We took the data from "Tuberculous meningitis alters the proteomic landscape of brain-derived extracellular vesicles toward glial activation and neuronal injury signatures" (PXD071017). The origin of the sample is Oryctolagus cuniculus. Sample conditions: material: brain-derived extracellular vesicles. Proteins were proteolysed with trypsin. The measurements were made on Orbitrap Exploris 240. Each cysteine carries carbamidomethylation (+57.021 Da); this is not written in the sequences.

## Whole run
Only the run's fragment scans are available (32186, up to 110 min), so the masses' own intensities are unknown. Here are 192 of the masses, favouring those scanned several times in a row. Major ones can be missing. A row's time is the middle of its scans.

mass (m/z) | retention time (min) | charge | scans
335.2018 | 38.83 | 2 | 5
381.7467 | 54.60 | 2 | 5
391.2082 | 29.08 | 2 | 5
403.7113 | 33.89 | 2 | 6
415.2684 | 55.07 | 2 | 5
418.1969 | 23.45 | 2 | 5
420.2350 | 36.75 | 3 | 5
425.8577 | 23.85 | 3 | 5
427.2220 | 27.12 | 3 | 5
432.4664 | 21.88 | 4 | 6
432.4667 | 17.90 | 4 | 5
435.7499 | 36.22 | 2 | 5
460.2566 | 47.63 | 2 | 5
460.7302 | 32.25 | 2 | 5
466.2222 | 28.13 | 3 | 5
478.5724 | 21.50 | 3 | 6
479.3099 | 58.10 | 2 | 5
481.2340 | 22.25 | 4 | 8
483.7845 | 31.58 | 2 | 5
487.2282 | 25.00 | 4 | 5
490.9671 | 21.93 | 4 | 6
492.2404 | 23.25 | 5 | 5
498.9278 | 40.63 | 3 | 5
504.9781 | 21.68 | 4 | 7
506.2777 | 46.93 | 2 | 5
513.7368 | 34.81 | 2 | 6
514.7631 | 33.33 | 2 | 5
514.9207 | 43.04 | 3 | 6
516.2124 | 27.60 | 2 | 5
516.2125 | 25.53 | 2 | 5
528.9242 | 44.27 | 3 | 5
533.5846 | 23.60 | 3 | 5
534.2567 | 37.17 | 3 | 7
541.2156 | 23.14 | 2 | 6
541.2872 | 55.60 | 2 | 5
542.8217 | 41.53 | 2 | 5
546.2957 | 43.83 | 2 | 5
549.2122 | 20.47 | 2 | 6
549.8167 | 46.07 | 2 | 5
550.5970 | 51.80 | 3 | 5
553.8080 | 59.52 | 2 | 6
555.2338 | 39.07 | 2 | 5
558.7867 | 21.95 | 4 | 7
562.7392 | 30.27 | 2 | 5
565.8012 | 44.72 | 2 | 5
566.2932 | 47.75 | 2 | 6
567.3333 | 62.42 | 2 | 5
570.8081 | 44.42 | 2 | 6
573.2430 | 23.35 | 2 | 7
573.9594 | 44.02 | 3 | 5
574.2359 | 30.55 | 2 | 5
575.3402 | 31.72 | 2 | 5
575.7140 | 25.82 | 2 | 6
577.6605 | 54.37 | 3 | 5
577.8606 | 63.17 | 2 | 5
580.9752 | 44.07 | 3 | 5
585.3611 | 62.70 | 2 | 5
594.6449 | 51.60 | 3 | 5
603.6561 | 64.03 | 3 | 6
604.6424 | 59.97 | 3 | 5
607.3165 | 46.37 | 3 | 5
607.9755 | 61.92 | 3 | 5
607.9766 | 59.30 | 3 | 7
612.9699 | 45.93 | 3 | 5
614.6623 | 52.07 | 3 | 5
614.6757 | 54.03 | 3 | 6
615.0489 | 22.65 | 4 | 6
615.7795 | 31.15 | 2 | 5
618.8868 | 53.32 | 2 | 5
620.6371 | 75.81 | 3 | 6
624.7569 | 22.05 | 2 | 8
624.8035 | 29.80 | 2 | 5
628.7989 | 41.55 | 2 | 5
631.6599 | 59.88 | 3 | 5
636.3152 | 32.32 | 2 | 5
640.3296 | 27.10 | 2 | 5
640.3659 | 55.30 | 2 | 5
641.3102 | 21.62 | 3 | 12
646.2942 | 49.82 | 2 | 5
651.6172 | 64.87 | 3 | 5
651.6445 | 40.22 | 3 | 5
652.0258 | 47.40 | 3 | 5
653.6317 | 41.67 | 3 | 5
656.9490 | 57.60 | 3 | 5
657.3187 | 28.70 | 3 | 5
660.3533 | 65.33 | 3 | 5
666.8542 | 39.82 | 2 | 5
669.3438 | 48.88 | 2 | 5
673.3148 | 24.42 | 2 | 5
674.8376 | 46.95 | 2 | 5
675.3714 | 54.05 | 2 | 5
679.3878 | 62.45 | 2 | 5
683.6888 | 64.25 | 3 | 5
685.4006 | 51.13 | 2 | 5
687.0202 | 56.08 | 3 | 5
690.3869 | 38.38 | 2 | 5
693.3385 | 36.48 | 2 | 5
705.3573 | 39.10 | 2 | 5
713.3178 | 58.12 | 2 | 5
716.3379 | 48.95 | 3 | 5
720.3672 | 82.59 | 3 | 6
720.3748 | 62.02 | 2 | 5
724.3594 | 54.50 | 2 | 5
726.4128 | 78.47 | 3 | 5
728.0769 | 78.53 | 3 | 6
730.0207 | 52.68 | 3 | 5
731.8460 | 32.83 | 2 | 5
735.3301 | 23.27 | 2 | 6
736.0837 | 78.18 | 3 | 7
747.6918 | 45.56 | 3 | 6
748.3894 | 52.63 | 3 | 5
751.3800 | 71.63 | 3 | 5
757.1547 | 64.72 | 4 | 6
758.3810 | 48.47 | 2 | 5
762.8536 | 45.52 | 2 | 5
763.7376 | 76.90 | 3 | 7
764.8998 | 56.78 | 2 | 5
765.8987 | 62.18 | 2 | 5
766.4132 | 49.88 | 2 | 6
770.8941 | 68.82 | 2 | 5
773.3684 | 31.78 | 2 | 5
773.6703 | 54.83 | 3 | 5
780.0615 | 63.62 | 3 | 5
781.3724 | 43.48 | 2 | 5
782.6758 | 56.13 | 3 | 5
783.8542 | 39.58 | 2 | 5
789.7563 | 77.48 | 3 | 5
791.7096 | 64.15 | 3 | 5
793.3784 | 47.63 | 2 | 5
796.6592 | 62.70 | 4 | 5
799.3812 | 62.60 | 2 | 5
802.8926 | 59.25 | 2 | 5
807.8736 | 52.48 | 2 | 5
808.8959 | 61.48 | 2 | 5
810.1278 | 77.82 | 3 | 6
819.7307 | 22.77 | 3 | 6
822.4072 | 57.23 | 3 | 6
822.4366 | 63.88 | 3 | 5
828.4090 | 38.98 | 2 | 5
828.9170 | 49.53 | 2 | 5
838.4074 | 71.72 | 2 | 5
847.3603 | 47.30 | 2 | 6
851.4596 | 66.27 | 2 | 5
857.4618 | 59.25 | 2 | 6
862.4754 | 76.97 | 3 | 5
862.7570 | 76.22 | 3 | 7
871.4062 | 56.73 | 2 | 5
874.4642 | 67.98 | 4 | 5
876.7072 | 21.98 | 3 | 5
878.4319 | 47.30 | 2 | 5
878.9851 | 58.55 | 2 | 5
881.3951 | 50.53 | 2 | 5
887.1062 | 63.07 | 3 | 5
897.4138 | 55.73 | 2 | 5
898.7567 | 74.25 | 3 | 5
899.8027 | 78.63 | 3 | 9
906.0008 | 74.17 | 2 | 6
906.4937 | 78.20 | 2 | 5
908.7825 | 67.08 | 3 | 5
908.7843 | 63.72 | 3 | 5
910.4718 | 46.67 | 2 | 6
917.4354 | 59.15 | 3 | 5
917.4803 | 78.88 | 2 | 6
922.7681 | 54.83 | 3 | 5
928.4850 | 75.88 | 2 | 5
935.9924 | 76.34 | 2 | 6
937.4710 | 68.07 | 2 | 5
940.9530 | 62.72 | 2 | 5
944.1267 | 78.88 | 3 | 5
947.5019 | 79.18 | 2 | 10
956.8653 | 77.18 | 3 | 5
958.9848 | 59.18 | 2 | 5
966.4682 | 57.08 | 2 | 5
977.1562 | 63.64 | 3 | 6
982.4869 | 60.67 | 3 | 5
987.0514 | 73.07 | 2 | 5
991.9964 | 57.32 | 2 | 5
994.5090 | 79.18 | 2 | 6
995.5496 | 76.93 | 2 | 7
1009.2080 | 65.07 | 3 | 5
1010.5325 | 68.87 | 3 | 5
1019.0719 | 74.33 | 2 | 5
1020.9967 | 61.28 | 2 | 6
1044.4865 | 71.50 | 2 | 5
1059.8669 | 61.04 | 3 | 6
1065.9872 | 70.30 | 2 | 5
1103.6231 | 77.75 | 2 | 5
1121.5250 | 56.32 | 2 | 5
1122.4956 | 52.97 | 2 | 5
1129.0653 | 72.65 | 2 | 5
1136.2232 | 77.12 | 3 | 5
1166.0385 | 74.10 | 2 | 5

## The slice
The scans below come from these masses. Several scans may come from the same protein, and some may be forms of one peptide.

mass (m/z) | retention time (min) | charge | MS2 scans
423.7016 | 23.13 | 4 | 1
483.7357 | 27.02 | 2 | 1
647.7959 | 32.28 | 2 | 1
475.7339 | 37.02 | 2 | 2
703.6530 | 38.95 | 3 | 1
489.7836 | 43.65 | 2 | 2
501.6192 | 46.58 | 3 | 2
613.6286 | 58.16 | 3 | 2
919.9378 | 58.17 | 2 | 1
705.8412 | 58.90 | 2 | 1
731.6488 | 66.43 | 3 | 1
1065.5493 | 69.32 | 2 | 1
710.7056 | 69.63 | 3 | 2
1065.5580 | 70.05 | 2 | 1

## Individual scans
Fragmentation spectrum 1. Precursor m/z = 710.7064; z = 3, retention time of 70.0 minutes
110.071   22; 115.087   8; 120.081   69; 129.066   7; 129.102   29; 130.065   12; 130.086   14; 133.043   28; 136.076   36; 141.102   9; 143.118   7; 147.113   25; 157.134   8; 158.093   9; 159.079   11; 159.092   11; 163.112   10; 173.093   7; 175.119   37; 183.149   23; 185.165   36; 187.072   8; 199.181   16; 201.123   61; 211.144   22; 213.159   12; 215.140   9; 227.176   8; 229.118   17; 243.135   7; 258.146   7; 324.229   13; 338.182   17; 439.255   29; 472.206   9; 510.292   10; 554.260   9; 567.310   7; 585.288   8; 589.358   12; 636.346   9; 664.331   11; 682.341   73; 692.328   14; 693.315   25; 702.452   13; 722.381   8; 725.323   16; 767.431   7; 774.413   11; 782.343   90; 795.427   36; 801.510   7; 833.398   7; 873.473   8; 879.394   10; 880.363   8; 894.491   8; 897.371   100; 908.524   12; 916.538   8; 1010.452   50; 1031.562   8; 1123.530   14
Proposed peptides:
1. LVPLLDAGDIIIDGGNSEYR, 0.99
Source protein: 6-phosphogluconate dehydrogenase, decarboxylating (PGD, G1T7Z0)
Labelled peaks:
  136.076 imm. Y
  158.093 y1-NH3
  175.119 y1
  185.165 a2
  213.159 b2
  324.229 PLL internal
  338.182 y2
  439.255 PLLD internal
  510.292 PLLDA internal
  554.260 y4
  567.310 PLLDAG internal
  725.323 y6
  782.343 y7
  894.491 b9
  897.371 y8
  1010.452 y9
  1123.530 y10

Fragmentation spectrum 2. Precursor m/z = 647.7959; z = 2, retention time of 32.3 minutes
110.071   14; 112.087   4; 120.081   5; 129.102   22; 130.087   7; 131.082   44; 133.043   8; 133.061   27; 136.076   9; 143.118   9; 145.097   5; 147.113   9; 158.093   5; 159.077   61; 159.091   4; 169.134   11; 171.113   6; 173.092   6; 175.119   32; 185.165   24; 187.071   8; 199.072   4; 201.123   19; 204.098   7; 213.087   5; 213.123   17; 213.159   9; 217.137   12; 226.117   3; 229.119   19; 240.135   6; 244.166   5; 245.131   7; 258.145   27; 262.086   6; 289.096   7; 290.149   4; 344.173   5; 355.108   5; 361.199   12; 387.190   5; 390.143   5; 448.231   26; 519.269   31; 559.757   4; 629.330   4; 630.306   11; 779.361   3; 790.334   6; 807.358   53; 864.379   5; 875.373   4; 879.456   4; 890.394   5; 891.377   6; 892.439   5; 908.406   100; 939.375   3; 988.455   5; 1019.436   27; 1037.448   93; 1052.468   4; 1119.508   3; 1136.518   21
Proposed peptides:
1. SAVETCQASWR, 0.99
Source protein: 6-phosphogluconate dehydrogenase, decarboxylating (PGD, G1T7Z0)
Labelled peaks:
  112.087 imm. R-NH3
  131.082 a2
  133.043 imm. C(cam)
  143.118 AV-CO internal
  158.093 y1-NH3
  159.077 b2
  159.091 imm. W
  171.113 AV internal
  175.119 y1
  201.123 VE-CO internal
  229.119 VE internal
  240.135 b3-H2O
  258.145 b3
  262.086 TC internal
  289.096 CQ internal
  344.173 y2-NH3
  361.199 y2
  387.190 b4
  390.143 TCQ internal
  448.231 y3
  519.269 y4
  559.757 y9-H2O 2+
  630.306 y5-NH3
  790.334 y6-NH3
  807.358 y6
  890.394 y7-H2O
  891.377 y7-NH3
  908.406 y7
  1019.436 y8-H2O
  1037.448 y8
  1136.518 y9

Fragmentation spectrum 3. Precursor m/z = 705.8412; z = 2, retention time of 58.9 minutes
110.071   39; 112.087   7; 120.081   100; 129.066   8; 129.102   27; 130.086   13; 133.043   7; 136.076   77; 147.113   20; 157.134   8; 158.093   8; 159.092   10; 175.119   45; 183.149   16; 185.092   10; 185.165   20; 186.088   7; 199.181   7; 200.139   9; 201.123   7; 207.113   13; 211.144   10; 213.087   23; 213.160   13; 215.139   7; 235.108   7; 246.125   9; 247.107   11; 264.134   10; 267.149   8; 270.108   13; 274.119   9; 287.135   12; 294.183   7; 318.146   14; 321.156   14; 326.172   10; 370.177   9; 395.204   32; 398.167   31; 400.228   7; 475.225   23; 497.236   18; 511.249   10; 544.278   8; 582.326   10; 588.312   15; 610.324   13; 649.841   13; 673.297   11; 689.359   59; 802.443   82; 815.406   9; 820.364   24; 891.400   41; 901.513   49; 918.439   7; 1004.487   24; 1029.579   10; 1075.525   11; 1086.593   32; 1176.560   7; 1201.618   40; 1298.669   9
Proposed peptides:
1. FSTALAFYDGYR, 0.99
Source protein: 6-phosphogluconate dehydrogenase, decarboxylating (PGD, G1T7Z0)
Labelled peaks:
  112.087 imm. R-NH3
  120.081 imm. F
  136.076 imm. Y
  158.093 y1-NH3
  175.119 y1
  207.113 a2
  235.108 b2
  318.146 b3-H2O
  321.156 y2-NH3
  395.204 y3
  673.297 y5
  820.364 y6
  891.400 y7
  1004.487 y8
  1075.525 y9

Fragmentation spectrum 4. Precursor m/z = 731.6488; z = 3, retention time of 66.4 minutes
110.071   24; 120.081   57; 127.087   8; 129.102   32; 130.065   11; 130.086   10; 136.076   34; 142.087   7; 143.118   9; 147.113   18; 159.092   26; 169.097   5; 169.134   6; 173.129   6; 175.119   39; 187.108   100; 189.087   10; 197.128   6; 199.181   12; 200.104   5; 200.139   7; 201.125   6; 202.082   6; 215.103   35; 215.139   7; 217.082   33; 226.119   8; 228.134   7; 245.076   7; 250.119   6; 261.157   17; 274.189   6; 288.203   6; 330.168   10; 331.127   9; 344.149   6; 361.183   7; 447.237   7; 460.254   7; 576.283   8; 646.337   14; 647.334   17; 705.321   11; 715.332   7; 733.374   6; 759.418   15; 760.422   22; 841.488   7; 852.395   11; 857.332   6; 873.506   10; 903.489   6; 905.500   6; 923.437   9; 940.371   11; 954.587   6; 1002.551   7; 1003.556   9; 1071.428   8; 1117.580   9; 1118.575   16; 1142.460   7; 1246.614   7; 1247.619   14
Proposed peptides:
1. DVLGMGHDDMAQAFEEWNK, 0.99
Source protein: 6-phosphogluconate dehydrogenase, decarboxylating (PGD, G1T7Z0)
Labelled peaks:
  110.071 imm. H
  120.081 imm. F
  129.102 y1-H2O
  130.086 y1-NH3
  147.113 y1
  159.092 imm. W
  187.108 a2
  200.104 AQ internal
  215.103 b2
  261.157 y2
  447.237 y3
  576.283 y4
  705.321 y5
  852.395 y6
  923.437 y7
  940.371 b9
  1071.428 b10
  1142.460 b11
Another precursor seems to contribute: DVEDEILWVGER (2+, m/z 730.36): y1 175.119, b3 344.149, y3 361.183, y4 460.254, y5 646.337, y6 759.418

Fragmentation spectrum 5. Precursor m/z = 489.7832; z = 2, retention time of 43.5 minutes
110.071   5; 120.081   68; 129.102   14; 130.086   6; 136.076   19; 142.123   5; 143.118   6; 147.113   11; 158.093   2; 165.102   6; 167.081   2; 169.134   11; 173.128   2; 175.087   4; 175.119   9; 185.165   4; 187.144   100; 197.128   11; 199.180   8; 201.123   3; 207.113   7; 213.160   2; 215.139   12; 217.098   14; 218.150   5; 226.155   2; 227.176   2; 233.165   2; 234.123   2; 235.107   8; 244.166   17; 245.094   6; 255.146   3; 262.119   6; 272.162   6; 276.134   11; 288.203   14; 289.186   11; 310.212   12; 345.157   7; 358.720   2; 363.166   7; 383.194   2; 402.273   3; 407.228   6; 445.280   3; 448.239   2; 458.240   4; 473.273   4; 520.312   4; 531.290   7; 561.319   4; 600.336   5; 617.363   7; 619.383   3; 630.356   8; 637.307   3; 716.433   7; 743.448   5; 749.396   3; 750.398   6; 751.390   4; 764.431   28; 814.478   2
Proposed peptides:
1. TIFQSIAAK, 0.99
Source protein: 6-phosphogluconate dehydrogenase, decarboxylating (PGD, G1T7Z0)
Labelled peaks:
  120.081 imm. F
  129.102 y1-H2O
  130.086 y1-NH3
  147.113 y1
  187.144 a2
  197.128 b2-H2O
  201.123 y2-NH3
  215.139 b2
  218.150 y2
  272.162 y3-NH3
  276.134 FQ internal
  289.186 y3
  345.157 FQS-H2O internal
  363.166 FQS internal
  402.273 y4
  600.336 y6-NH3
  617.363 y6
  764.431 y7

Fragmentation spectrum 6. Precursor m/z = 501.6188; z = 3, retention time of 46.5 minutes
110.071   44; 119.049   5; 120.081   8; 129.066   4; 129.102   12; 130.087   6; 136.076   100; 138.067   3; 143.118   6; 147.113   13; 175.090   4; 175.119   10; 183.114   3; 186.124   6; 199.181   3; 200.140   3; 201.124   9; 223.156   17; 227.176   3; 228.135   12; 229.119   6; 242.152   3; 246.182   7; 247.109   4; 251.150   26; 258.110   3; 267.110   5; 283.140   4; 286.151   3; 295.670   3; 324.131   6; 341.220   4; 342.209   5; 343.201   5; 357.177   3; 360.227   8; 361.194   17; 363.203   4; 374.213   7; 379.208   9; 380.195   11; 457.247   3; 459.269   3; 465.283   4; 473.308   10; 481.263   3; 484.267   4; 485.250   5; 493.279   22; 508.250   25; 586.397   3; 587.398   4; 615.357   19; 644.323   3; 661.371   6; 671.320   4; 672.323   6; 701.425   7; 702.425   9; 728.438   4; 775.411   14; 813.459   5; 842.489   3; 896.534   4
Proposed peptides:
1. HELLPANLIQAQR, 0.99
Source protein: 6-phosphogluconate dehydrogenase, decarboxylating (PGD, G1T7Z0)
Labelled peaks:
  110.071 imm. H
  175.119 y1
  267.110 b2
  283.140 PAN internal
  286.151 y2-NH3
  295.670 b5 2+
  341.220 NLI internal
  374.213 y3
  379.208 b7-H2O 2+
  380.195 b3
  465.283 a4
  484.267 y4-H2O
  485.250 y4-NH3
  493.279 b4
  615.357 y5
  661.371 b6
  728.438 y6
  775.411 b7
  842.489 y7
Another precursor seems to contribute: HLQEYQDLLNVK (3+, m/z 500.60): y1 147.113, y2 246.182, b2 251.150, y3 360.227, y4 473.308, b4 508.250, y5 586.397, b5 671.320, y6 701.425

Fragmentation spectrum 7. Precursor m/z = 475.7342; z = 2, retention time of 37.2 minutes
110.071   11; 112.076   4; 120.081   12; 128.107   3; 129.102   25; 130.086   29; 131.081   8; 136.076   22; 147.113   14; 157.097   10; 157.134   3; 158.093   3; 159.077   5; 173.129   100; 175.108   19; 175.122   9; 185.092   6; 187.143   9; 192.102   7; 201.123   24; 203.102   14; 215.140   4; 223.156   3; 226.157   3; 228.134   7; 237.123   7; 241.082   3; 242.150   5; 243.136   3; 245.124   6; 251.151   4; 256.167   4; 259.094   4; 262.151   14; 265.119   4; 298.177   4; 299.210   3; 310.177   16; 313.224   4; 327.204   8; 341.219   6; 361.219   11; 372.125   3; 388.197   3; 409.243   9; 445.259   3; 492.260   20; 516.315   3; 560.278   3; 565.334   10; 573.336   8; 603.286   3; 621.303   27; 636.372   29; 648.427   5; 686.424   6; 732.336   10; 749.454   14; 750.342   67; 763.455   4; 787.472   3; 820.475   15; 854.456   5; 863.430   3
Proposed peptides:
1. SLEEMVSR, 0.99
Source protein: 6-phosphogluconate dehydrogenase, decarboxylating (PGD, G1T7Z0)
Labelled peaks:
  158.093 y1-NH3
  173.129 a2
  175.122 y1
  201.123 b2
  215.140 LE-CO internal
  241.082 EE-H2O internal
  243.136 LE internal
  245.124 y2-NH3
  259.094 EE internal
  262.151 y2
  361.219 y3
  492.260 y4
  621.303 y5
  732.336 y6-H2O
  750.342 y6
  863.430 y7
Another precursor seems to contribute: YTIGLGQAK (2+, m/z 475.77): y1 147.113, b2 265.119, y5 516.315, y6 573.336, y7 686.424, y8 787.472

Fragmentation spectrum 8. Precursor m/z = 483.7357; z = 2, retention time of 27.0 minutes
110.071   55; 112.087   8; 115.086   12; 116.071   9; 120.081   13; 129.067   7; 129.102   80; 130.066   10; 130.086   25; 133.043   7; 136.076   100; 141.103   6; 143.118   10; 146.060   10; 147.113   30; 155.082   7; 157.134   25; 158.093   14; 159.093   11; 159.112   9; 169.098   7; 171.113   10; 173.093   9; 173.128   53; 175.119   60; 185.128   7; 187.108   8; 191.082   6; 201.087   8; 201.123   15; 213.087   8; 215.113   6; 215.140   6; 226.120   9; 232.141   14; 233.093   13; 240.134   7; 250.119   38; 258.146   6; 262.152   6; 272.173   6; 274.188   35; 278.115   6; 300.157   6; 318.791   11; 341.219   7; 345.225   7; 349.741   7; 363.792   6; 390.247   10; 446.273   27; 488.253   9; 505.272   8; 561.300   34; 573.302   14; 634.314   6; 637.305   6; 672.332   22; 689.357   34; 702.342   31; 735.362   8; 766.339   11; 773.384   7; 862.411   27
Against scan 7, this peptide measures about 16.00 Da heavier. Shared peaks include scan 7's b2, y1 and y2. Shifted by that mass: that scan's y5 to 637.305, y6 to 766.339.
Proposed peptides:
1. SLEEM(ox)VSR, 0.60
Source protein: 6-phosphogluconate dehydrogenase, decarboxylating (PGD, G1T7Z0), if the peptide is right
Labelled peaks:
  112.087 imm. R-NH3
  158.093 y1-NH3
  173.128 a2
  175.119 y1
  201.123 b2
  262.152 y2
  573.302 y5-CH4SO
  637.305 y5
  702.342 y6-CH4SO
  766.339 y6
Another precursor seems to contribute: IKDVAWTEDSKR (3+, m/z 483.26): y3 390.247, y4 505.272, y5 634.314, y6 735.362

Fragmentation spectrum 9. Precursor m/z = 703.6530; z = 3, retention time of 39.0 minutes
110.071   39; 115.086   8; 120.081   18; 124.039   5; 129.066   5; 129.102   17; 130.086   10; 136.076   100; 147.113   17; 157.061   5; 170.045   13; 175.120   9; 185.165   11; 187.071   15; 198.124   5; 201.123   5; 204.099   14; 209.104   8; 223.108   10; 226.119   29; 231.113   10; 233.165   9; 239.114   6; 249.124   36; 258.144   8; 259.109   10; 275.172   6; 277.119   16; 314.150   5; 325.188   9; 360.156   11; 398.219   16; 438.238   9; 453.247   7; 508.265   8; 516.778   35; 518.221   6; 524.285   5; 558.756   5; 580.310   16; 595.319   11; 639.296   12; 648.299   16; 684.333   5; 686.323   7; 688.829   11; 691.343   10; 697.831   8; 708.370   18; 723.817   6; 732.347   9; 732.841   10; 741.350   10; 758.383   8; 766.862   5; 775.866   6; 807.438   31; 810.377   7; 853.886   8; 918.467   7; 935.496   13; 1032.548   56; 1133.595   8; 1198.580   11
Proposed peptides:
1. FIHTNWTGHGGSVSSSSYNA, 0.90
Source protein: 6-phosphogluconate dehydrogenase, decarboxylating (PGD, G1T7Z0)
Labelled peaks:
  110.071 imm. H
  120.081 imm. F
  136.076 imm. Y
  187.071 y2-NH3
  204.099 y2
  233.165 a2
  398.219 b3
  639.296 b12-H2O 2+
  648.299 b12 2+
  688.829 b13-H2O 2+
  697.831 b13 2+
  732.347 b14-H2O 2+
  732.841 b14-NH3 2+
  741.350 b14 2+
  775.866 b15-H2O 2+

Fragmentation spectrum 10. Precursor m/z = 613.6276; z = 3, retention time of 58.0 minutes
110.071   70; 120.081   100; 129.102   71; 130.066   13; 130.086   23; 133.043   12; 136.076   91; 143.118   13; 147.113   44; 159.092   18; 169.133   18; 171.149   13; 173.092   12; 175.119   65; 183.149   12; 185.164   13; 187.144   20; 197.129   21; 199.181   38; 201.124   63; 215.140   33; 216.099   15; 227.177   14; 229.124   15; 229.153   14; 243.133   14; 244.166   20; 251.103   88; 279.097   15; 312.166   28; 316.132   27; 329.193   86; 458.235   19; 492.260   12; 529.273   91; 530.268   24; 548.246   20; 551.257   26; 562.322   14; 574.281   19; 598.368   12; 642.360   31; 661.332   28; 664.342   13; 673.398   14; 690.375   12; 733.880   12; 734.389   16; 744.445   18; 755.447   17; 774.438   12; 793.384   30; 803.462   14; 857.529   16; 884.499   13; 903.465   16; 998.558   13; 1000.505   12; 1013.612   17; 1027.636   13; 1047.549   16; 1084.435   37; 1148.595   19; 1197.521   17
Proposed peptides:
1. DYFGAHTYELLAEPGR, 0.99
Source protein: 6-phosphogluconate dehydrogenase, decarboxylating (PGD, G1T7Z0)
Labelled peaks:
  110.071 imm. H
  120.081 imm. F
  136.076 imm. Y
  175.119 y1
  199.181 LL-CO internal
  215.140 EL-CO internal
  227.177 LL internal
  243.133 EL internal
  251.103 a2
  279.097 b2
  312.166 y3-NH3
  329.193 y3
  458.235 y4
  529.273 y5
  642.360 y6
  755.447 y7
  1047.549 y9
  1084.435 b9
  1148.595 y10
  1197.521 b10

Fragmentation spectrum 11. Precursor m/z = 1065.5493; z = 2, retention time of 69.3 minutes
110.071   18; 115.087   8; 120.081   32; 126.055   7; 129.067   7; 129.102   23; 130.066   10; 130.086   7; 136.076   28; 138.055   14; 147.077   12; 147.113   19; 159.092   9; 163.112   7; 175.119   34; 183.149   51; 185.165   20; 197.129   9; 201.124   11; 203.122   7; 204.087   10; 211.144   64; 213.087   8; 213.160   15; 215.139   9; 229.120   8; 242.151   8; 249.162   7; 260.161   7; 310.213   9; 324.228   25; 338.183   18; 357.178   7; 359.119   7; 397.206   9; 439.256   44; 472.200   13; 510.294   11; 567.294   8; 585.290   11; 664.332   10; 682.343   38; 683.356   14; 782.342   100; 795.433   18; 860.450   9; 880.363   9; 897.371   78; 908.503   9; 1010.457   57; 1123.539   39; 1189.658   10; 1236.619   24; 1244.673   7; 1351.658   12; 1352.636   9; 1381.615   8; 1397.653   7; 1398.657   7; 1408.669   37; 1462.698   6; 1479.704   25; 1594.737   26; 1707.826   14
Same neutral mass as scan 1, in a different charge state. Recurring here: scan 1's b2, y1, y2, y7, y8, y9 and y10.
Proposed peptides:
1. LVPLLDAGDIIIDGGNSEYR, 0.90
Source protein: 6-phosphogluconate dehydrogenase, decarboxylating (PGD, G1T7Z0)
Labelled peaks:
  129.067 AG internal
  136.076 imm. Y
  175.119 y1
  183.149 PL-CO internal
  185.165 a2
  197.129 VP internal
  201.124 LD-CO internal
  211.144 PL internal
  213.160 b2
  229.120 LD internal
  310.213 b3
  324.228 PLL internal
  338.183 y2
  357.178 LDAG internal
  359.119 DAGD internal
  439.256 PLLD internal
  510.294 PLLDA internal
  782.342 y7
  897.371 y8
  1010.457 y9
  1123.539 y10
  1236.619 y11
  1351.658 y12
  1408.669 y13
  1462.698 y14-NH3
  1479.704 y14
  1594.737 y15
  1707.826 y16

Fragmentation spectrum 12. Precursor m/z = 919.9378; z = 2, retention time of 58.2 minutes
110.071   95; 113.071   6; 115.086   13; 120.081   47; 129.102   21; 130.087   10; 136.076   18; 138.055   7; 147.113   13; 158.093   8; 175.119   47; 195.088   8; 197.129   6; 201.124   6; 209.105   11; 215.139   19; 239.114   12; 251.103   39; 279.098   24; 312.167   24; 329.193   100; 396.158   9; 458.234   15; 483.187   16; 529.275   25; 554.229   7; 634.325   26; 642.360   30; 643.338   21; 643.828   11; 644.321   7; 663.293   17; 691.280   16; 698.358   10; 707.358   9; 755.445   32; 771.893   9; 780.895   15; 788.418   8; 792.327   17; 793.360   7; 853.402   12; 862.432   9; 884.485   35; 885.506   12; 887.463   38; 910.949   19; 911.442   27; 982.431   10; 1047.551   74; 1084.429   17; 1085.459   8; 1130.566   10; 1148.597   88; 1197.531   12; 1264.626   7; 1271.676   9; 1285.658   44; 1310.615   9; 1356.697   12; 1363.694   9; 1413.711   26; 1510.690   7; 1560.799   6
The same neutral mass as scan 10, in a different charge state and at about the same time. The peaks in common include that scan's y1, y3, y4, y5, y6, y7, y9 and y10.
Proposed peptides:
1. DYFGAHTYELLAEPGR, 0.99
Source protein: 6-phosphogluconate dehydrogenase, decarboxylating (PGD, G1T7Z0)
Labelled peaks:
  110.071 imm. H
  120.081 imm. F
  136.076 imm. Y
  158.093 y1-NH3
  175.119 y1
  209.105 AH internal
  239.114 HT internal
  251.103 a2
  279.098 b2
  312.167 y3-NH3
  329.193 y3
  458.234 y4
  483.187 b4
  529.275 y5
  554.229 b5
  634.325 y11-H2O 2+
  642.360 y6
  643.338 y11 2+
  663.293 a6
  691.280 b6
  698.358 y13-H2O 2+
  707.358 y13 2+
  755.445 y7
  771.893 y14-H2O 2+
  780.895 y14 2+
  792.327 b7
  862.432 y15 2+
  884.485 y8
  910.949 precursor-H2O 2+
  911.442 precursor-NH3 2+
  1047.551 y9
  1084.429 b9
  1130.566 y10-H2O
  1148.597 y10
  1197.531 b10
  1285.658 y11
  1310.615 b11
  1356.697 y12
  1413.711 y13
  1510.690 b13
  1560.799 y14

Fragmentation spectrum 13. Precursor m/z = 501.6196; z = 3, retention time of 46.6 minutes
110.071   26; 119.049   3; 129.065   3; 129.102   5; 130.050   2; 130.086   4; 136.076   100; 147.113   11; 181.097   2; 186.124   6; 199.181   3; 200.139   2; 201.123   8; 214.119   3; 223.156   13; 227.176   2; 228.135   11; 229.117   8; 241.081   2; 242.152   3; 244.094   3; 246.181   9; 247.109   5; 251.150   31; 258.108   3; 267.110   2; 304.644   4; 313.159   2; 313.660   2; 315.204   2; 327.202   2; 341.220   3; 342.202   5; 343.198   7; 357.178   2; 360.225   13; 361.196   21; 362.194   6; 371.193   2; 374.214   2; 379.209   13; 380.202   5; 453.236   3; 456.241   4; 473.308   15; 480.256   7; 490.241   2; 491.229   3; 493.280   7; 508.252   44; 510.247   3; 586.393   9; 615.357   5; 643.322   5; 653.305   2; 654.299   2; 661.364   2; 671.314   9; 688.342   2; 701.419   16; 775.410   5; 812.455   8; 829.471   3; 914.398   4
The same precursor as scan 6 and at about the same time. Recurring here: that scan's b2, b4, b6, b7, y3 and y5.
Proposed peptides:
1. HELLPANLIQAQR, 0.90
Source protein: 6-phosphogluconate dehydrogenase, decarboxylating (PGD, G1T7Z0)
Labelled peaks:
  110.071 imm. H
  267.110 b2
  374.214 y3
  379.209 b7-H2O 2+
  493.280 b4
  615.357 y5
  661.364 b6
  775.410 b7
Another precursor seems to contribute: HLQEYQDLLNVK (3+, m/z 500.60): y1 147.113, y2 246.181, b2 251.150, y3 360.225, y4 473.308, b4 508.252, y5 586.393, b5 671.314, y6 701.419, b7 914.398

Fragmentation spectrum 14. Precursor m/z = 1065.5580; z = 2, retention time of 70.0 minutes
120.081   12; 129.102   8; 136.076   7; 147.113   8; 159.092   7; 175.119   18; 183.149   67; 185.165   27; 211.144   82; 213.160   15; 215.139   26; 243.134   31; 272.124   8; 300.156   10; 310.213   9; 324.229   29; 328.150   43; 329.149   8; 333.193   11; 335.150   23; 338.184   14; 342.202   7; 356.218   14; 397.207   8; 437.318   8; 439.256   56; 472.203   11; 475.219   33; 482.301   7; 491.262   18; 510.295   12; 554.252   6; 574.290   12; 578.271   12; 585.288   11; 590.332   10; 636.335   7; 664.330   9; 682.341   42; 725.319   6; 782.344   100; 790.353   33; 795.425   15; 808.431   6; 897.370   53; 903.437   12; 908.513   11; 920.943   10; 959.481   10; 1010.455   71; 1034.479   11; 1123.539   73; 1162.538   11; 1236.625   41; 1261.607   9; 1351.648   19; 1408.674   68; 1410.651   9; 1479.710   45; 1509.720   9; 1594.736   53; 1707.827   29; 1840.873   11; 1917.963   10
The same neutral mass as scan 1, at another charge and at about the same time. The peaks in common include scan 1's y1, y2, y4, y6, y7, y8, y9 and y10.
Proposed peptides:
1. LVPLLDAGDIIIDGGNSEYR, 0.99
Source protein: 6-phosphogluconate dehydrogenase, decarboxylating (PGD, G1T7Z0)
Labelled peaks:
  136.076 imm. Y
  175.119 y1
  183.149 PL-CO internal
  185.165 a2
  211.144 PL internal
  213.160 b2
  300.156 LDA internal
  310.213 b3
  324.229 PLL internal
  338.184 y2
  342.202 LLD internal
  439.256 PLLD internal
  510.295 PLLDA internal
  554.252 y4
  725.319 y6
  782.344 y7
  897.370 y8
  959.481 y18 2+
  1010.455 y9
  1123.539 y10
  1236.625 y11
  1351.648 y12
  1408.674 y13
  1479.710 y14
  1594.736 y15
  1707.827 y16
  1917.963 y18
Another precursor seems to contribute: EILVGDVGQTVEDPYATFVQMLPDKDCR (3+, m/z 1065.85): b2 243.134, y2 335.150, b3 356.218, y4 578.271, y6 790.353, y7 903.437, y8 1034.479, y9 1162.538, y10 1261.607, y12 1509.720, y15 1840.873

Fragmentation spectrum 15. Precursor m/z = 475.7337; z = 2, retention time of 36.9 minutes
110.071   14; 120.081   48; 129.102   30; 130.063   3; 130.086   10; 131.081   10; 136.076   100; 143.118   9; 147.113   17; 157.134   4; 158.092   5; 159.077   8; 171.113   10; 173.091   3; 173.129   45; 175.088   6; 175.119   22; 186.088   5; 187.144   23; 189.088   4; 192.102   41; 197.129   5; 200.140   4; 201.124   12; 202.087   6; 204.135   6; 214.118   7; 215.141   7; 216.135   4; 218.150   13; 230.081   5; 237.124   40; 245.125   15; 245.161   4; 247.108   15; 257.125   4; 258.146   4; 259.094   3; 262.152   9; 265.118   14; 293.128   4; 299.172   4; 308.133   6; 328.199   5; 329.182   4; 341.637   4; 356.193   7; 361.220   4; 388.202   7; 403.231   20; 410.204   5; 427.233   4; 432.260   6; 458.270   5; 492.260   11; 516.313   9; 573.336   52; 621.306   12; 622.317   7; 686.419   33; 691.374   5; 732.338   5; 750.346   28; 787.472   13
The same precursor as scan 7 and at about the same time. Shared peaks include scan 7's b2, y1, y2, y3, y4, y5 and y6.
Proposed peptides:
1. SLEEMVSR, 0.99
Source protein: 6-phosphogluconate dehydrogenase, decarboxylating (PGD, G1T7Z0)
Labelled peaks:
  158.092 y1-NH3
  173.129 a2
  175.119 y1
  201.124 b2
  245.125 y2-NH3
  262.152 y2
  361.220 y3
  492.260 y4
  621.306 y5
  732.338 y6-H2O
  750.346 y6
Another precursor seems to contribute: YTIGLGQAK (2+, m/z 475.77): y1 147.113, y2 218.150, b2 265.118, y4 403.231, y5 516.313, y6 573.336, y7 686.419, y8 787.472

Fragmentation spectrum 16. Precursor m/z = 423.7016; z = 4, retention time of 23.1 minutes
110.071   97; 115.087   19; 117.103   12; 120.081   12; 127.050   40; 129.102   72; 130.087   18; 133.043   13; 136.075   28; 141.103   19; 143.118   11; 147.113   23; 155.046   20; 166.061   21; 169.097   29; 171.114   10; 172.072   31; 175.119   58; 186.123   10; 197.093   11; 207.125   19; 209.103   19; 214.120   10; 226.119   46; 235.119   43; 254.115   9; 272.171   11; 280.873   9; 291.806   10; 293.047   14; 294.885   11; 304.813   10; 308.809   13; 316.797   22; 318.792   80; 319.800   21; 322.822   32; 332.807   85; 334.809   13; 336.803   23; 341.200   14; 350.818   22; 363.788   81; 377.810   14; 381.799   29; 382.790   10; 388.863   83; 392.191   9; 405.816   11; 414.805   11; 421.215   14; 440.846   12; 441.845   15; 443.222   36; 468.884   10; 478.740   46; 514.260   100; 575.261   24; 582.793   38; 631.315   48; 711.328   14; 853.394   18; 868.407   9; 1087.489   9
Proposed peptides:
1. GNVCPHAAPGRPGMDR, 0.99
Source protein: Cortactin-binding protein 2 (CTTNBP2, Q09YM8)
Labelled peaks:
  110.071 imm. H
  133.043 imm. C(cam)
  155.046 b2-NH3
  172.072 b2
  175.119 y1
  226.119 APG internal
  254.115 b3-NH3
  388.863 y11 3+
  421.215 y12 3+
  443.222 y8 2+
  478.740 y9 2+
  514.260 y10 2+
  575.261 y5
  582.793 y11 2+
  631.315 y12 2+
  711.328 y13 2+
  868.407 y8-NH3

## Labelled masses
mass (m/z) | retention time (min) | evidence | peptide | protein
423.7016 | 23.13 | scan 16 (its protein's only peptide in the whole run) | GNVCPHAAPGRPGMDR | CTTNBP2 (rests on one peptide)
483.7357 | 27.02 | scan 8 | SLEEM(ox)VSR (uncertain) | PGD, if the peptide is right
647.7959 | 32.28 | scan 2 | SAVETCQASWR | PGD
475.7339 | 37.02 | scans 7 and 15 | SLEEMVSR | PGD
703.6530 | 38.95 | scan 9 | FIHTNWTGHGGSVSSSSYNA | PGD
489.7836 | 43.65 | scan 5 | TIFQSIAAK | PGD
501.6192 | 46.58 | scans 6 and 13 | HELLPANLIQAQR | PGD
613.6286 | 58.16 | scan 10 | DYFGAHTYELLAEPGR | PGD
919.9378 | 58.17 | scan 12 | DYFGAHTYELLAEPGR | PGD
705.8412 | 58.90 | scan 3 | FSTALAFYDGYR | PGD
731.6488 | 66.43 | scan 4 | DVLGMGHDDMAQAFEEWNK | PGD
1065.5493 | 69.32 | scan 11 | LVPLLDAGDIIIDGGNSEYR | PGD
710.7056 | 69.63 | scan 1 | LVPLLDAGDIIIDGGNSEYR | PGD
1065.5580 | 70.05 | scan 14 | LVPLLDAGDIIIDGGNSEYR | PGD

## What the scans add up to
- Scans 1, 2, 3, 4, 5, 6, 7, 9, 10, 11, 12, 13, 14 and 15: 9 peptides of 6-phosphogluconate dehydrogenase, decarboxylating (PGD, G1T7Z0). These scans cover residues 57-64, 88-107, 155-163, 207-225, 397-407 and 423-483 of its 483 residues. Scan 8 may belong here too.